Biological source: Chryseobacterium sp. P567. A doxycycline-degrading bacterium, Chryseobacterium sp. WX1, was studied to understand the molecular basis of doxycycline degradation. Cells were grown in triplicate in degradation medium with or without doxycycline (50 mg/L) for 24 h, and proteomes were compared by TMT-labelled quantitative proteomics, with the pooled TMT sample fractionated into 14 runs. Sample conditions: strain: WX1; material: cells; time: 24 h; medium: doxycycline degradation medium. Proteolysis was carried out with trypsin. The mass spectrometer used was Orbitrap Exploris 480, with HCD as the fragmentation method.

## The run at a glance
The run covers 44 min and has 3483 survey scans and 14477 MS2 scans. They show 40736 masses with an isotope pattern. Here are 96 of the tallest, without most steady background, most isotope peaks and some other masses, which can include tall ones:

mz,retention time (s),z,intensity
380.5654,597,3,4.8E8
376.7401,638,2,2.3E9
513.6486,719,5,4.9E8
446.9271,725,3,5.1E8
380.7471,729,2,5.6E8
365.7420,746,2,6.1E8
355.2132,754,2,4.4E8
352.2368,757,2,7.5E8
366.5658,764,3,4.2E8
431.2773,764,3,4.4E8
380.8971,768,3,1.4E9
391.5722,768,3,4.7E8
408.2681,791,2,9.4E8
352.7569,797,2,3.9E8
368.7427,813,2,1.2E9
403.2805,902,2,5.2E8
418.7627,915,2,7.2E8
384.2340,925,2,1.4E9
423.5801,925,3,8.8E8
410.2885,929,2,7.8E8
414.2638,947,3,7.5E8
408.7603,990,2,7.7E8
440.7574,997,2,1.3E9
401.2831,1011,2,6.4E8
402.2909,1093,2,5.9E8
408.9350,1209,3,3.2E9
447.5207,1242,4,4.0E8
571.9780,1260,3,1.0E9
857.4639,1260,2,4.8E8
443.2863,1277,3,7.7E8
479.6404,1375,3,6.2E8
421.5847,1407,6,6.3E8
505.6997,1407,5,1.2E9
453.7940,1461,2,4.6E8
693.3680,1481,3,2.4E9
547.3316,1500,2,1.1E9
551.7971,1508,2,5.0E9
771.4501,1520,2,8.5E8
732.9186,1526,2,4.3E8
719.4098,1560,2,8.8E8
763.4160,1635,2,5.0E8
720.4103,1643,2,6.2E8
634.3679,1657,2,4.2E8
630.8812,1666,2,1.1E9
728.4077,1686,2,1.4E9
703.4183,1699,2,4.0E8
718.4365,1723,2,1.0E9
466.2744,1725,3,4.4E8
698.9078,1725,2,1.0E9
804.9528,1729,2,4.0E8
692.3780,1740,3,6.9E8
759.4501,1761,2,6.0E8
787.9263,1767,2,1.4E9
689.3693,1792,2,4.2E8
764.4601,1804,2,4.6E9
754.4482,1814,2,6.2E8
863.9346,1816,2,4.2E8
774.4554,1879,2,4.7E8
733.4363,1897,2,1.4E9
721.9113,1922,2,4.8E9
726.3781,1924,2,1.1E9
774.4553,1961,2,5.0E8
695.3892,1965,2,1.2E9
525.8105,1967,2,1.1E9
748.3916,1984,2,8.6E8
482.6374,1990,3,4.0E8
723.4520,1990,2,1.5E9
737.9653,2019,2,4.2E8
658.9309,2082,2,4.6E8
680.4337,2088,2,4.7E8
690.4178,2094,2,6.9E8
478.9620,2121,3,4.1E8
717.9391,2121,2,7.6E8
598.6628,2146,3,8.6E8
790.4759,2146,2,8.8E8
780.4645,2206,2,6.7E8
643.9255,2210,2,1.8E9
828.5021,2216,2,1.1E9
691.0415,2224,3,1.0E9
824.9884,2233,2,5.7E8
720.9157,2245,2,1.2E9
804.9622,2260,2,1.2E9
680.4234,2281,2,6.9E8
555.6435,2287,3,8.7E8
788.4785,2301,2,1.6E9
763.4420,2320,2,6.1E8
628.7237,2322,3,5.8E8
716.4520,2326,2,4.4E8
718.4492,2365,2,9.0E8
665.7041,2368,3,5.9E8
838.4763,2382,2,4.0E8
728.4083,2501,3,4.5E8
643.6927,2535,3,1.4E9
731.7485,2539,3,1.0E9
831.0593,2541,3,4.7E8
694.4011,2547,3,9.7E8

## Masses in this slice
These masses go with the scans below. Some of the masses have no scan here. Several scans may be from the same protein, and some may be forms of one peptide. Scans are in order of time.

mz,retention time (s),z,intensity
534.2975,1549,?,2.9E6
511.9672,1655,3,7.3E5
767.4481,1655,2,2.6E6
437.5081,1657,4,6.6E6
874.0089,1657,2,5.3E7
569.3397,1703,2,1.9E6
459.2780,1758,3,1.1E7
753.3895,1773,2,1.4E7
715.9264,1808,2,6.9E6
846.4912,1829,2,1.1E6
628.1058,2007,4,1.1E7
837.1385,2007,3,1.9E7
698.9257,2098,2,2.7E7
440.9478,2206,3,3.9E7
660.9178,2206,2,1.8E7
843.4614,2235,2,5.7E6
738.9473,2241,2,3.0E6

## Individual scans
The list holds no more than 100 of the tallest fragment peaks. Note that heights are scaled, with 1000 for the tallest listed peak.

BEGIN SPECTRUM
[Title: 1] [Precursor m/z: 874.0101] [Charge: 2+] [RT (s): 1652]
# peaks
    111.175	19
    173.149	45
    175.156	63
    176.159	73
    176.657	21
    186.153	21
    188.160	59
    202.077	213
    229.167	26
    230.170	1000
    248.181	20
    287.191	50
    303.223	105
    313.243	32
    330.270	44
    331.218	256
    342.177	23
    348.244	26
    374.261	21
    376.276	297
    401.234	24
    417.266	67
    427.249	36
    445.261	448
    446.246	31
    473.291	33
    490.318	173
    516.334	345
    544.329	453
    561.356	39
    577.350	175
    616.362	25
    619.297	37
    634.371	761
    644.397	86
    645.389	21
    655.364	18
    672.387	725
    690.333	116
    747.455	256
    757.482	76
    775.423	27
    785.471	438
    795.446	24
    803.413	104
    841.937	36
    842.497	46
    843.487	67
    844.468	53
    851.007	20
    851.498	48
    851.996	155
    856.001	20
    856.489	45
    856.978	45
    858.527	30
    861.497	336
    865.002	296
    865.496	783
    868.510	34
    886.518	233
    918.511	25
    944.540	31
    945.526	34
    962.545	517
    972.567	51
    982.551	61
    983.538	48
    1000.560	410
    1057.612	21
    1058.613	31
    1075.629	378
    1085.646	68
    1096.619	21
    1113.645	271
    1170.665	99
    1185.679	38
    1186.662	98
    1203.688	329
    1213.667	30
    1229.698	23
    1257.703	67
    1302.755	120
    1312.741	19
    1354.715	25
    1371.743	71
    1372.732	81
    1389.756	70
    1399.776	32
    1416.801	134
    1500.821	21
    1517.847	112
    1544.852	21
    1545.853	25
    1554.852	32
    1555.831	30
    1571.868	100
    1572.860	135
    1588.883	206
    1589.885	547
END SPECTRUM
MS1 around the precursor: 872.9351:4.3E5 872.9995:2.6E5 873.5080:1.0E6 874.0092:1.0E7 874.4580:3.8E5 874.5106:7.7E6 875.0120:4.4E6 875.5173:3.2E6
Candidate: [+229.1629]-TNVQLTNIGSNK[+229.1629] (99%)
Labelled peaks:
ion	m/z
cleaved tag	230.170
a1	303.223
b1	331.218
internal NVQ	342.177
y1	376.276
a2	417.266
b2-H2O	427.249
b2	445.261
y2-NH3	473.291
y2	490.318
a3	516.334
b3	544.329
y3	577.350
y4-H2O	616.362
y4	634.371
b4-NH3	655.364
b4	672.387
y5	747.455
b5	785.471
y6-H2O	843.487
y6-NH3	844.468
a6	858.527
y6	861.497
p-H2O(2+)	865.002
p-NH3(2+)	865.496
b6-H2O	868.510
b6	886.518
y7-H2O	944.540
y7-NH3	945.526
y7	962.545
a7	972.567
b7-H2O	982.551
b7-NH3	983.538
b7	1000.560
y8-H2O	1057.612
y8-NH3	1058.613
y8	1075.629
a8	1085.646
b8-NH3	1096.619
b8	1113.645
b9	1170.665
y9-H2O	1185.679
y9-NH3	1186.662
y9	1203.688
a10	1229.698
b10	1257.703
y10	1302.755
b11-NH3	1354.715
b11	1371.743
y11-NH3	1399.776
y11	1416.801

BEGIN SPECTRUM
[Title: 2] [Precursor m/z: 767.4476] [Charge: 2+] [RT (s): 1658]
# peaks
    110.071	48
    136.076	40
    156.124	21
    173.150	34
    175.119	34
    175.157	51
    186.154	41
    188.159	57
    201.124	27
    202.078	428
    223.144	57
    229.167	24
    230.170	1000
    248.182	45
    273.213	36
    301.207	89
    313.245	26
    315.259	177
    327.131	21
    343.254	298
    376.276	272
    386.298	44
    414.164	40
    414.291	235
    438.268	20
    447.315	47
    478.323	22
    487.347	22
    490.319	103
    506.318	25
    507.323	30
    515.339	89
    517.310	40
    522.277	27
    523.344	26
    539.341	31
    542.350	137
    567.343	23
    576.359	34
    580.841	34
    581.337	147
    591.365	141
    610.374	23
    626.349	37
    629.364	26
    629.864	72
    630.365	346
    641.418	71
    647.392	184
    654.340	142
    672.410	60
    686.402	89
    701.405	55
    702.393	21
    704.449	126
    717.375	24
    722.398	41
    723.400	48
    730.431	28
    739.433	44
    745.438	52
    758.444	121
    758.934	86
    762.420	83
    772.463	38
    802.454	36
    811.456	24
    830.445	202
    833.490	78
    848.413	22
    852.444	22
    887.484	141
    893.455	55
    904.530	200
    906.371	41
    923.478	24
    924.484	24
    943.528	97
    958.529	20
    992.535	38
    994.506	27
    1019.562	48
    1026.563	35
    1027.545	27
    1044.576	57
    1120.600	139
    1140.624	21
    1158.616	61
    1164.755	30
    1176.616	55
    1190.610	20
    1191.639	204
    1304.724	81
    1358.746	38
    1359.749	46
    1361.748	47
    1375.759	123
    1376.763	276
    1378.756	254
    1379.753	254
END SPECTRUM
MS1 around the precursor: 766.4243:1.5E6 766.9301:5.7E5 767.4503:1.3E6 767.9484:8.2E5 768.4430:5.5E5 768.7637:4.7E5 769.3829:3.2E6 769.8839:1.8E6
Candidate: [+229.1629]-LATDAELTNK[+229.1629] (99%)
Labelled peaks:
ion	m/z
cleaved tag	230.170
a1	315.259
b1	343.254
y1	376.276
a2	386.298
b2	414.291
a3	487.347
y2	490.319
b3	515.339
y3	591.365
b4	630.365
b5	701.405
y4	704.449
p-H2O(2+)	758.444
p-NH3(2+)	758.934
a6	802.454
b6	830.445
y5	833.490
y6	904.530
b7	943.528
y7	1019.562
b8-H2O	1026.563
b8	1044.576
y8	1120.600
b9	1158.616
y9	1191.639

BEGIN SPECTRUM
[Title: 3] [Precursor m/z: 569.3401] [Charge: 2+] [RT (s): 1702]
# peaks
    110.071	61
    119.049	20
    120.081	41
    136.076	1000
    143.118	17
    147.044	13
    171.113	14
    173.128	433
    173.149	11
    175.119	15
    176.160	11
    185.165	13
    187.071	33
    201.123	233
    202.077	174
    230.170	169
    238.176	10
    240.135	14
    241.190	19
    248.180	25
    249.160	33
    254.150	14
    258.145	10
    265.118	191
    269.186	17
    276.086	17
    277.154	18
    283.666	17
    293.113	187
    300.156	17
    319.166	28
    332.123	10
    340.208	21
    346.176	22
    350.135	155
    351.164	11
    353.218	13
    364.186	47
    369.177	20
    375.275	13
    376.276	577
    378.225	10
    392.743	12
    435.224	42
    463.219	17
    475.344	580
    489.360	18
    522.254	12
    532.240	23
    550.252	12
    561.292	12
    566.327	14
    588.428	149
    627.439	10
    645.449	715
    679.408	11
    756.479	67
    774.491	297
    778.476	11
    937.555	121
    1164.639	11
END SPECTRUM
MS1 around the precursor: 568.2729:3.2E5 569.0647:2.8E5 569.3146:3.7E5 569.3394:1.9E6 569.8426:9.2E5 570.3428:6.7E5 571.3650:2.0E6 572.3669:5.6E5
Candidate: SLYEGLVK[+229.1629] (99%)
Labelled peaks:
ion	m/z
imm Y	136.076
internal GL-CO	143.118
internal GL	171.113
a2	173.128
internal EG	187.071
b2	201.123
cleaved tag	230.170
internal LY-CO	249.160
internal YE-CO	265.118
internal LY	277.154
internal YE	293.113
internal EGL	300.156
internal YEG-H2O	332.123
b3-H2O	346.176
internal YEG	350.135
b3	364.186
y1	376.276
internal LYEG	463.219
y2	475.344
a5	522.254
b5-H2O	532.240
b5	550.252
y3	588.428
y4-H2O	627.439
y4	645.449
y5-H2O	756.479
y5	774.491
y6	937.555

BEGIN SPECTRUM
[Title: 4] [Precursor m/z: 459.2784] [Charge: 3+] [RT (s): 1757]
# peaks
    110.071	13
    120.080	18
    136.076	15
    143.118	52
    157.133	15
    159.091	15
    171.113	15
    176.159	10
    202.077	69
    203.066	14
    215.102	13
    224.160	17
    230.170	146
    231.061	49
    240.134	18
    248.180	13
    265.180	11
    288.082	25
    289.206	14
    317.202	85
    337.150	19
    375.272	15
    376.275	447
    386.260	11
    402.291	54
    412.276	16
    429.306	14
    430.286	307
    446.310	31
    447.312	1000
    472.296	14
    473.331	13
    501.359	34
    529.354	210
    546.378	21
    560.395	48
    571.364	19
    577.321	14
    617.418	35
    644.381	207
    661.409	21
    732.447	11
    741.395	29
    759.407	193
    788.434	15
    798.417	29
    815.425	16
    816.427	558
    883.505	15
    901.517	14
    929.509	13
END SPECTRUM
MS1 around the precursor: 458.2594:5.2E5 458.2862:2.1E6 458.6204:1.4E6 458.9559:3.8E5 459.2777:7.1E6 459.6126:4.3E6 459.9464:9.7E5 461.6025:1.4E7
Candidate: [+229.1629]-SLVDN[+0.9840]GLAK[+229.1629] (99%)
Labelled peaks:
ion	m/z
internal GL-CO	143.118
internal GL	171.113
internal DN[+0.9840]-CO	203.066
internal VD	215.102
y2(2+)	224.160
cleaved tag	230.170
internal DN[+0.9840]	231.061
internal DN[+0.9840]G	288.082
a1	289.206
b1	317.202
y1	376.275
a2	402.291
b2-H2O	412.276
b2	430.286
y2	447.312
a3	501.359
b3	529.354
y3	560.395
y4	617.418
b4	644.381
y5	732.447
b5-H2O	741.395
b5	759.407
a6	788.434
b6-H2O	798.417
b6	816.427
a7	901.517
b7	929.509

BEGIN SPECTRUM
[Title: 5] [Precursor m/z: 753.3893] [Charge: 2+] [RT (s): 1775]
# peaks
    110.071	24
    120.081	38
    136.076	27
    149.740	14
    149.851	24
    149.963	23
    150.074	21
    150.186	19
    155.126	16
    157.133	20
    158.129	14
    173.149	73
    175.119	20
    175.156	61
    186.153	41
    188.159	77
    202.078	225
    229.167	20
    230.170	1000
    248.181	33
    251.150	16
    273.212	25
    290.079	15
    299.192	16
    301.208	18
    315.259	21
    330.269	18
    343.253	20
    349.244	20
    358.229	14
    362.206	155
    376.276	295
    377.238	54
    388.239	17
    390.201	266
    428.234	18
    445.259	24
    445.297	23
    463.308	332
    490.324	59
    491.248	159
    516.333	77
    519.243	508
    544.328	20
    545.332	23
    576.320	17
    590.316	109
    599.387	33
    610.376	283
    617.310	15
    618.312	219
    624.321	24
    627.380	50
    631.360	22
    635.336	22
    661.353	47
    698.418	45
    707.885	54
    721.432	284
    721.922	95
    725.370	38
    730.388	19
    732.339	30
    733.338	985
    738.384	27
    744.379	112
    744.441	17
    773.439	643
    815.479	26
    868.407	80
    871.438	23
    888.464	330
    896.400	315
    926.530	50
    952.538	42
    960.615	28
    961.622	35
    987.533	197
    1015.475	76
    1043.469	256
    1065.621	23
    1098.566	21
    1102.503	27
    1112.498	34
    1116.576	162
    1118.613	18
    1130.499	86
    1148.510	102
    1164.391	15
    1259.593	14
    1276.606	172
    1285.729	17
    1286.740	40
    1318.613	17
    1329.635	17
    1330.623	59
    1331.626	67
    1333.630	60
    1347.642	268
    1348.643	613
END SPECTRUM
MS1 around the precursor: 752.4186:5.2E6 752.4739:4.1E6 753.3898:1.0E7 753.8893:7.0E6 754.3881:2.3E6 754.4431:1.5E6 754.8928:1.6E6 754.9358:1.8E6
Candidate: [+229.1629]-C[+57.0215]EVDYFSK[+229.1629] (99%)
Labelled peaks:
ion	m/z
imm F	120.081
imm Y	136.076
cleaved tag	230.170
a1	362.206
y1	376.276
b1	390.201
y2-H2O	445.297
y2	463.308
a2	491.248
b2	519.243
a3	590.316
y3	610.376
b3	618.312
b4	733.338
p-H2O(2+)	744.379
y4	773.439
a5	868.407
y5-NH3	871.438
y5	888.464
b5	896.400
y6	987.533
a6	1015.475
b6	1043.469
y7-H2O	1098.566
a7	1102.503
b7-H2O	1112.498
y7	1116.576
b7	1130.499

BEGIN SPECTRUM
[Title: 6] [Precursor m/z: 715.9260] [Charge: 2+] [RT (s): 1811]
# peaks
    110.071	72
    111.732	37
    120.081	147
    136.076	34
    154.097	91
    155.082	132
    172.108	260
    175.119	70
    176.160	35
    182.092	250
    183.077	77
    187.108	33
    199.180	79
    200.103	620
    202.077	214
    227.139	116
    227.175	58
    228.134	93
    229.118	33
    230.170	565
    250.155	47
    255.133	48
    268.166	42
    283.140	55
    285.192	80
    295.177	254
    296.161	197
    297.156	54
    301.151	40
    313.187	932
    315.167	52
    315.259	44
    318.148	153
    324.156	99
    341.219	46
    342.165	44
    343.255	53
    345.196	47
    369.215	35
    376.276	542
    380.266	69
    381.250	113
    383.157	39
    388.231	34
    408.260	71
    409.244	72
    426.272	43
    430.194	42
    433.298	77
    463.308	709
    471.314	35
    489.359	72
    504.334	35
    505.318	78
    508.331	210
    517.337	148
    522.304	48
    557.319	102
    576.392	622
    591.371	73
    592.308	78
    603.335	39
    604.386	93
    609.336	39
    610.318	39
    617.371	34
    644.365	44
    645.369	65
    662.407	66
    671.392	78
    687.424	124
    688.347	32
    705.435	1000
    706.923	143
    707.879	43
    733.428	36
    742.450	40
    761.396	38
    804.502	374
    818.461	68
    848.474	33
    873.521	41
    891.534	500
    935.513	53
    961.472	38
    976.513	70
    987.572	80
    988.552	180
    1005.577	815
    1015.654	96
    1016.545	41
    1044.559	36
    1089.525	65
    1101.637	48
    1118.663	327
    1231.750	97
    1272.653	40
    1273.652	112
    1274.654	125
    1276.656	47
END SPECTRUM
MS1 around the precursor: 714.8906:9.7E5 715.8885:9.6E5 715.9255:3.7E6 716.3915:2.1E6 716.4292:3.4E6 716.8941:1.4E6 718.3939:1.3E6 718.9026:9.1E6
Candidate: QALINSVELSK[+229.1629] (99%)
Labelled peaks:
ion	m/z
a2	172.108
b2-H2O	182.092
b2-NH3	183.077
internal SV	187.108
internal LI-CO	199.180
b2	200.103
internal LI	227.175
internal IN	228.134
internal VE	229.118
cleaved tag	230.170
internal NSV-H2O	283.140
a3	285.192
b3-H2O	295.177
b3-NH3	296.161
internal INS-H2O	297.156
internal NSV	301.151
b3	313.187
internal INS	315.167
internal LIN	341.219
y1	376.276
b4-H2O	408.260
b4-NH3	409.244
b4	426.272
internal NSVE	430.194
y2	463.308
b5-H2O	522.304
y3	576.392
b6-H2O	609.336
b6-NH3	610.318
y4-H2O	687.424
y4	705.435
p-H2O(2+)	706.923
y5	804.502
y6-H2O	873.521
y6	891.534
y7-H2O	987.572
y7-NH3	988.552
y7	1005.577
y8-NH3	1101.637
y8	1118.663
y9	1231.750

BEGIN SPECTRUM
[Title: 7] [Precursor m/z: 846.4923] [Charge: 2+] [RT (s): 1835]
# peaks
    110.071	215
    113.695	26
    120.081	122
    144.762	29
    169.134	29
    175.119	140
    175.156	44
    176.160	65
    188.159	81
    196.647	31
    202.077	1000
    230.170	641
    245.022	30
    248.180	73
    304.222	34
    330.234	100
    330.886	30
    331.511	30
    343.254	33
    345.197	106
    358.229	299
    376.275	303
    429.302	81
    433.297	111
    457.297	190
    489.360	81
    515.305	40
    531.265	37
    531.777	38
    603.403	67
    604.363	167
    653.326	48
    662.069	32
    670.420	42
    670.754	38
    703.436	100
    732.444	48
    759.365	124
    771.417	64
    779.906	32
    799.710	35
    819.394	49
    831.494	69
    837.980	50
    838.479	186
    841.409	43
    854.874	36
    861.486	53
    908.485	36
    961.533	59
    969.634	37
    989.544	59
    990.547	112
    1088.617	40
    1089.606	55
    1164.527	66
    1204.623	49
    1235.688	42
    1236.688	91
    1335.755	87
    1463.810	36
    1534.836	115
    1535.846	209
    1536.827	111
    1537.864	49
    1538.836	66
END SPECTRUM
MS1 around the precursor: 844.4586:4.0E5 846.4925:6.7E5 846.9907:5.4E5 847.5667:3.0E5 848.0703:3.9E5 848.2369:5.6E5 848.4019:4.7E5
Candidate: [+229.1629]-QVFVQEENLK[+229.1629] (99%)
Labelled peaks:
ion	m/z
imm F	120.081
cleaved tag	230.170
a1	330.234
b1	358.229
y1	376.275
a2	429.302
b2	457.297
y2	489.360
y3	603.403
b3	604.363
b4	703.436
y4	732.444
b5	831.494
p-NH3(2+)	837.980
y5	861.486
y6	989.544
y7	1088.617
y8	1235.688

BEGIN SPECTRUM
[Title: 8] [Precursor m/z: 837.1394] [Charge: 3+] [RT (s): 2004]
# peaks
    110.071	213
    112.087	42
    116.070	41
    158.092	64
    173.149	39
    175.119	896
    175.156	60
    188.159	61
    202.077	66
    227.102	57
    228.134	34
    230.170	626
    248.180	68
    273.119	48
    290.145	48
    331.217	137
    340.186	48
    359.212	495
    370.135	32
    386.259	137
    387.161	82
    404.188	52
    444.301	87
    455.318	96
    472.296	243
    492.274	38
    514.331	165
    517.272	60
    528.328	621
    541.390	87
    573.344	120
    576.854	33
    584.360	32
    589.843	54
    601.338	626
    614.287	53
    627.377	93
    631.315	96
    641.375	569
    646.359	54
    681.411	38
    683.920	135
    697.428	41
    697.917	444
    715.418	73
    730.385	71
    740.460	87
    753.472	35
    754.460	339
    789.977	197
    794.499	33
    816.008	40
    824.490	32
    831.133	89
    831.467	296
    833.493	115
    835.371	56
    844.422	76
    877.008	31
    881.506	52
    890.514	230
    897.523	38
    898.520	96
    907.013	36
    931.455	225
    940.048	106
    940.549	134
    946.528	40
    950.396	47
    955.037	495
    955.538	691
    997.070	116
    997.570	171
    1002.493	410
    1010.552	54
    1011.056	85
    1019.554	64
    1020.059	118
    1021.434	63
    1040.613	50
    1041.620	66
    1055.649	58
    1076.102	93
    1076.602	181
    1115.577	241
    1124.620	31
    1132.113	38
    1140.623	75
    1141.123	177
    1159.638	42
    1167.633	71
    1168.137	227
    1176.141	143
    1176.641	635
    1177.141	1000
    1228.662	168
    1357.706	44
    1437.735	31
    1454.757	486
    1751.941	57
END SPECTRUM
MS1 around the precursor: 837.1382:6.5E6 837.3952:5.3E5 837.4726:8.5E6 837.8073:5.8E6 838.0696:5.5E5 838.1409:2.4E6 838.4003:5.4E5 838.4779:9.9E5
Candidate: [+229.1629]-EIEPK[+229.1629]PELIASNVNLNDR (99%)
Labelled peaks:
ion	m/z
imm R-NH3	112.087
y1-NH3	158.092
y1	175.119
internal EP	227.102
internal NL	228.134
cleaved tag	230.170
y2-NH3	273.119
y2	290.145
a1	331.217
internal IEP	340.186
b1	359.212
y3-NH3	387.161
y3	404.188
a2	444.301
internal PK[+229.1629]	455.318
b2	472.296
y4	517.272
b5(2+)	528.328
a3	573.344
b6(2+)	576.854
internal EPK[+229.1629]	584.360
b3	601.338
y5-NH3	614.287
y5	631.315
b7(2+)	641.375
internal EPK[+229.1629]P	681.411
b8(2+)	697.917
y6	730.385
b9(2+)	754.460
b10(2+)	789.977
internal PK[+229.1629]PEL	794.499
b11-H2O(2+)	824.490
p-H2O(3+)	831.133
p-NH3(3+)	831.467
b11(2+)	833.493
y7	844.422
b12-H2O(2+)	881.506
b12(2+)	890.514
y8	931.455
b13(2+)	940.048
b13(2+) 13C	940.549
y15-NH3(2+)	946.528
y15(2+)	955.037
y15(2+) 13C	955.538
b14(2+)	997.070
b14(2+) 13C	997.570
y9	1002.493
y16-H2O(2+)	1010.552
y16-H2O(2+) 13C	1011.056
y16(2+)	1019.554
y16(2+) 13C	1020.059
b5	1055.649
y17(2+)	1076.102
y17(2+) 13C	1076.602
y10	1115.577
b17-NH3(2+)	1159.638
b17(2+)	1168.137
y11	1228.662
y12	1357.706
y13-NH3	1437.735
y13	1454.757
Another precursor seems to contribute: [+229.1629]-VVLPDTM[+15.9949]AGC[+57.0215]SLADGC[+57.0215]SGEGLR, charge 3, m/z 837.40; its peaks: b3 541.390, b5 753.472, y8 835.371, y9 950.396, y10 1021.434

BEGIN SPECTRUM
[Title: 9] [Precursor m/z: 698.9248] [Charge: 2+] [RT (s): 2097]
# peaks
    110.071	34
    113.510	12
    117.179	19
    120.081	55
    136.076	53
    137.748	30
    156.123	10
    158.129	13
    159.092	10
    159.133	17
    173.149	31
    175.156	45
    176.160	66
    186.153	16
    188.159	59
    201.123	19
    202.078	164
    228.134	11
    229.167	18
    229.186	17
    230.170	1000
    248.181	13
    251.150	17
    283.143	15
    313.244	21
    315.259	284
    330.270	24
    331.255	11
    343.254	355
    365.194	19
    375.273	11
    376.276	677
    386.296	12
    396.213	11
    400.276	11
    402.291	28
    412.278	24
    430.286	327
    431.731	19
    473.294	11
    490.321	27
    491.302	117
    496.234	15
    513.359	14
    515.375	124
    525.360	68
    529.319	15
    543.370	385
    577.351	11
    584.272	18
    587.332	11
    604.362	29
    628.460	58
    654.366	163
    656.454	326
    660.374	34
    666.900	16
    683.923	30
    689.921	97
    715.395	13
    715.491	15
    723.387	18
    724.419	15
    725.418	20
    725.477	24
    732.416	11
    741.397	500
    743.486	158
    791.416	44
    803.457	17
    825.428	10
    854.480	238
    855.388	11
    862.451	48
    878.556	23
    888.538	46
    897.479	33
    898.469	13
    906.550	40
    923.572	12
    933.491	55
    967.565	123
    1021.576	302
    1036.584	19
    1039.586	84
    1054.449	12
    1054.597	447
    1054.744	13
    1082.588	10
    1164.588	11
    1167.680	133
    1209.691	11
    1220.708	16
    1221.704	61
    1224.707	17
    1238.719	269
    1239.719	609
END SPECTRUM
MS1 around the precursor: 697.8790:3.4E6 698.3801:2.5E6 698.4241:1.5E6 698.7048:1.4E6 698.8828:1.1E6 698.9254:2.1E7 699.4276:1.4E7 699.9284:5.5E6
Candidate: [+229.1629]-ISLSIYDK[+229.1629] (30%); else [+229.1629]-LSLSLDYK[+229.1629] (15%); else [+229.1629]-ISLISDYK[+229.1629] (10%); else something else (45%)
Labelled peaks (best match):
ion	m/z
imm Y	136.076
internal SL	201.123
cleaved tag	230.170
a1	315.259
b1	343.254
y1	376.276
a2	402.291
b2-H2O	412.278
b2	430.286
y2-H2O	473.294
y2	491.302
a3	515.375
b3-H2O	525.360
b3	543.370
y3	654.366
p-H2O(2+)	689.921
a5	715.491
b5-H2O	725.477
b5	743.486
y5	854.480
a6	878.556
b6-H2O	888.538
b6	906.550
y6	967.565
b7	1021.576
y7-H2O	1036.584
y7	1054.597

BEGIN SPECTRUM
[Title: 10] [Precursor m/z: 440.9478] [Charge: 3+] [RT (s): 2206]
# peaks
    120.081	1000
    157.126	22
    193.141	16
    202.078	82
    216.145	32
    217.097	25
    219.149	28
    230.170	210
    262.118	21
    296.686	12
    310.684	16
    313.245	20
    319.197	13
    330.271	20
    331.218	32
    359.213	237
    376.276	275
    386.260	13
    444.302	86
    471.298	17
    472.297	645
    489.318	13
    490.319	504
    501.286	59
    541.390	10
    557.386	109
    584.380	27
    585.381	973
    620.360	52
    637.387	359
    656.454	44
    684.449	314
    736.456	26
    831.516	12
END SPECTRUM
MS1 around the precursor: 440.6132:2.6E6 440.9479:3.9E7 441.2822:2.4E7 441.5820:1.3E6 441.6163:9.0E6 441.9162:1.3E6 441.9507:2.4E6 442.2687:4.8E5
Candidate: [+229.1629]-ELLVFNK[+229.1629] (90%)
Labelled peaks:
ion	m/z
imm F	120.081
cleaved tag	230.170
internal FN	262.118
y3-NH3(2+)	310.684
y3(2+)	319.197
a1	331.218
b1	359.213
y1	376.276
a2	444.302
b2	472.297
y2	490.319
a3	557.386
b3	585.381
y3-NH3	620.360
y3	637.387
a4	656.454
b4	684.449
y4	736.456
b5	831.516

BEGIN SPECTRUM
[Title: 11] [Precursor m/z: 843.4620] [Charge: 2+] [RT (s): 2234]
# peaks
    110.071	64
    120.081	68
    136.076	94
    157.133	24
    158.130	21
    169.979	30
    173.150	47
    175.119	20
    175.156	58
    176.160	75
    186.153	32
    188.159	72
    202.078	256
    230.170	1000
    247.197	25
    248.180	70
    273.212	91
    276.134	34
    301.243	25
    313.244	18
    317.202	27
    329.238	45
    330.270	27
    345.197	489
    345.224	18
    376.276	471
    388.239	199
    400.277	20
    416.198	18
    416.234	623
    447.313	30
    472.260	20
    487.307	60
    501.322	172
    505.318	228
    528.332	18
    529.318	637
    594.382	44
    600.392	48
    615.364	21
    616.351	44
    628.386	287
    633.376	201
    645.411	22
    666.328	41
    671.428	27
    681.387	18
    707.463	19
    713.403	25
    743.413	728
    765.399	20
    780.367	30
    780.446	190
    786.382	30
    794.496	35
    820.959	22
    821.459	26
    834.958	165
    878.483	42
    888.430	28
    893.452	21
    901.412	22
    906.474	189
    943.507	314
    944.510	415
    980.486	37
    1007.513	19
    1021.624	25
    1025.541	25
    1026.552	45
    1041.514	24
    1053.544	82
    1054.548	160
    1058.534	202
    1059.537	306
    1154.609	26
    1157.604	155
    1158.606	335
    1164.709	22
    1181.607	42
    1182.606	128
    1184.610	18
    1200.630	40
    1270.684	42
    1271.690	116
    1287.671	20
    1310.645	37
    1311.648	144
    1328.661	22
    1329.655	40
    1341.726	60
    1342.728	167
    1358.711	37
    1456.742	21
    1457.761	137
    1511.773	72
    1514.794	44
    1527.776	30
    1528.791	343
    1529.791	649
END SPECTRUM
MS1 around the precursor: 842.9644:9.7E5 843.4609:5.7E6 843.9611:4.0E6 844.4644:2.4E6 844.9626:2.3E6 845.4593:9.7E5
Candidate: [+229.1629]-DAIVDYFQEK[+229.1629] (99%)
Labelled peaks:
ion	m/z
imm F	120.081
imm Y	136.076
cleaved tag	230.170
internal FQ	276.134
a1	317.202
b1	345.197
y1	376.276
a2	388.239
b2	416.234
y5(2+)	472.260
y2-H2O	487.307
a3	501.322
y2	505.318
b3	529.318
a4	600.392
y3-H2O	615.364
y3-NH3	616.351
b4	628.386
y3	633.376
b5	743.413
y4	780.446
a6	878.483
b6	906.474
y5	943.507
y6-NH3	1041.514
b7	1053.544
y6	1058.534
y7	1157.604
b8	1181.607
y8	1270.684
b9	1310.645
y9	1341.726

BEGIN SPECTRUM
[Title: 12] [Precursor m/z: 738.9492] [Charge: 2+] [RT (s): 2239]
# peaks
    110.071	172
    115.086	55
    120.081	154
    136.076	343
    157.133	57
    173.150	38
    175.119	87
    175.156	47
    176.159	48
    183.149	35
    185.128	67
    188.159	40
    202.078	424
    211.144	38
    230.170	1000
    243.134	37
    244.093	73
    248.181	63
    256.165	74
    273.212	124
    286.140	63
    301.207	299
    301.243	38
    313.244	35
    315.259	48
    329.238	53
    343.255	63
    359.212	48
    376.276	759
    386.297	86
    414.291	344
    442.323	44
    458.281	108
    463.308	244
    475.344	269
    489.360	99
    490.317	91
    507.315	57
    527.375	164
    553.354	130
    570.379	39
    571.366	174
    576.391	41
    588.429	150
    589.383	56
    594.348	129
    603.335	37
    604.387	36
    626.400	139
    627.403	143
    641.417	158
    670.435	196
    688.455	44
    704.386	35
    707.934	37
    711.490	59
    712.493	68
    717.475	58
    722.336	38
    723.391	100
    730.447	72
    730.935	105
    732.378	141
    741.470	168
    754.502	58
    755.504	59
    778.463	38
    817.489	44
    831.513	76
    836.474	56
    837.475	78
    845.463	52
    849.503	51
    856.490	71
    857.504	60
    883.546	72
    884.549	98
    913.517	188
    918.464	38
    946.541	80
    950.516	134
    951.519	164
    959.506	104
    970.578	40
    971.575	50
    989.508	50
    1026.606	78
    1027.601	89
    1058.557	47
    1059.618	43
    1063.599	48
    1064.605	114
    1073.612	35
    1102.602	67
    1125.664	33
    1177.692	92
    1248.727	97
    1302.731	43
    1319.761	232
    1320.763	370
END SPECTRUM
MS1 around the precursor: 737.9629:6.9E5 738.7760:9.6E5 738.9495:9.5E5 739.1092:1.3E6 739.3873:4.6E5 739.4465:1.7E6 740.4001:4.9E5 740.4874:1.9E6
Candidate: [+229.1629]-ALINLESMK[+229.1629] (70%); else [+229.1629]-ALINIESMK[+229.1629] (30%)
Leucine and isoleucine cannot be told apart here.
Labelled peaks (best match):
ion	m/z
cleaved tag	230.170
a1	273.212
b1	301.207
y1	376.276
a2	386.297
b2	414.291
y2	507.315
b3	527.375
y3	594.348
b4	641.417
y4	723.391
b5	754.502
y5	836.474
b6	883.546
y6	950.516
b7	970.578
y7	1063.599

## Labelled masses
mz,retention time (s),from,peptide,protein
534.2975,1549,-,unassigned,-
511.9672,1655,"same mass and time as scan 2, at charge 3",[+229.1629]-LATDAELTNK[+229.1629],4-alpha-glucanotransferase (A0A411DSE1)
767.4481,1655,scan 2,[+229.1629]-LATDAELTNK[+229.1629],4-alpha-glucanotransferase (A0A411DSE1)
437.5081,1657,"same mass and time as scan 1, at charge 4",[+229.1629]-TNVQLTNIGSNK[+229.1629],TolC family protein (A0A411DQF6)
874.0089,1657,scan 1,[+229.1629]-TNVQLTNIGSNK[+229.1629],TolC family protein (A0A411DQF6)
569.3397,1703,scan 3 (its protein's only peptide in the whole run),SLYEGLVK[+229.1629],Alpha/beta hydrolase (A0A411DSJ0) (rests on one peptide)
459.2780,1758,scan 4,[+229.1629]-SLVDN[+0.9840]GLAK[+229.1629],TolC family protein (A0A411DQF6)
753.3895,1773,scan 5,[+229.1629]-C[+57.0215]EVDYFSK[+229.1629],4-alpha-glucanotransferase (A0A411DSE1)
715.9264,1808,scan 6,QALINSVELSK[+229.1629],TolC family protein (A0A411DQF6)
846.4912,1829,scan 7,[+229.1629]-QVFVQEENLK[+229.1629],TolC family protein (A0A411DQF6)
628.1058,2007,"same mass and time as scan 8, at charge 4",[+229.1629]-EIEPK[+229.1629]PELIASNVNLNDR,TolC family protein (A0A411DQF6)
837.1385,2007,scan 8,[+229.1629]-EIEPK[+229.1629]PELIASNVNLNDR,TolC family protein (A0A411DQF6)
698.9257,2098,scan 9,[+229.1629]-ISLSIYDK[+229.1629] (only a guess),-
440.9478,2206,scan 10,[+229.1629]-ELLVFNK[+229.1629],TolC family protein (A0A411DQF6)
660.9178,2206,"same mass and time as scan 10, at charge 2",[+229.1629]-ELLVFNK[+229.1629],TolC family protein (A0A411DQF6)
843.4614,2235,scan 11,[+229.1629]-DAIVDYFQEK[+229.1629],Class I SAM-dependent RNA methyltransferase (A0AAD0YZI5)
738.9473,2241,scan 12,[+229.1629]-ALINLESMK[+229.1629] (I or L uncertain),TolC family protein (A0A411DQF6)

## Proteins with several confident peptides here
- Scans 1, 4, 6, 7, 8, 10 and 12: 7 peptides of TolC family protein (EU348_15825, A0A411DQF6, Chryseobacterium indologenes). These scans cover residues 158-167, 185-193, 200-222, 243-260, 271-277 and 374-382 of its 450 residues.
- Scans 2 and 5: 2 peptides of 4-alpha-glucanotransferase (EU348_19770, A0A411DSE1, Chryseobacterium indologenes). These scans cover residues 43-50 and 826-835 of its 883 residues.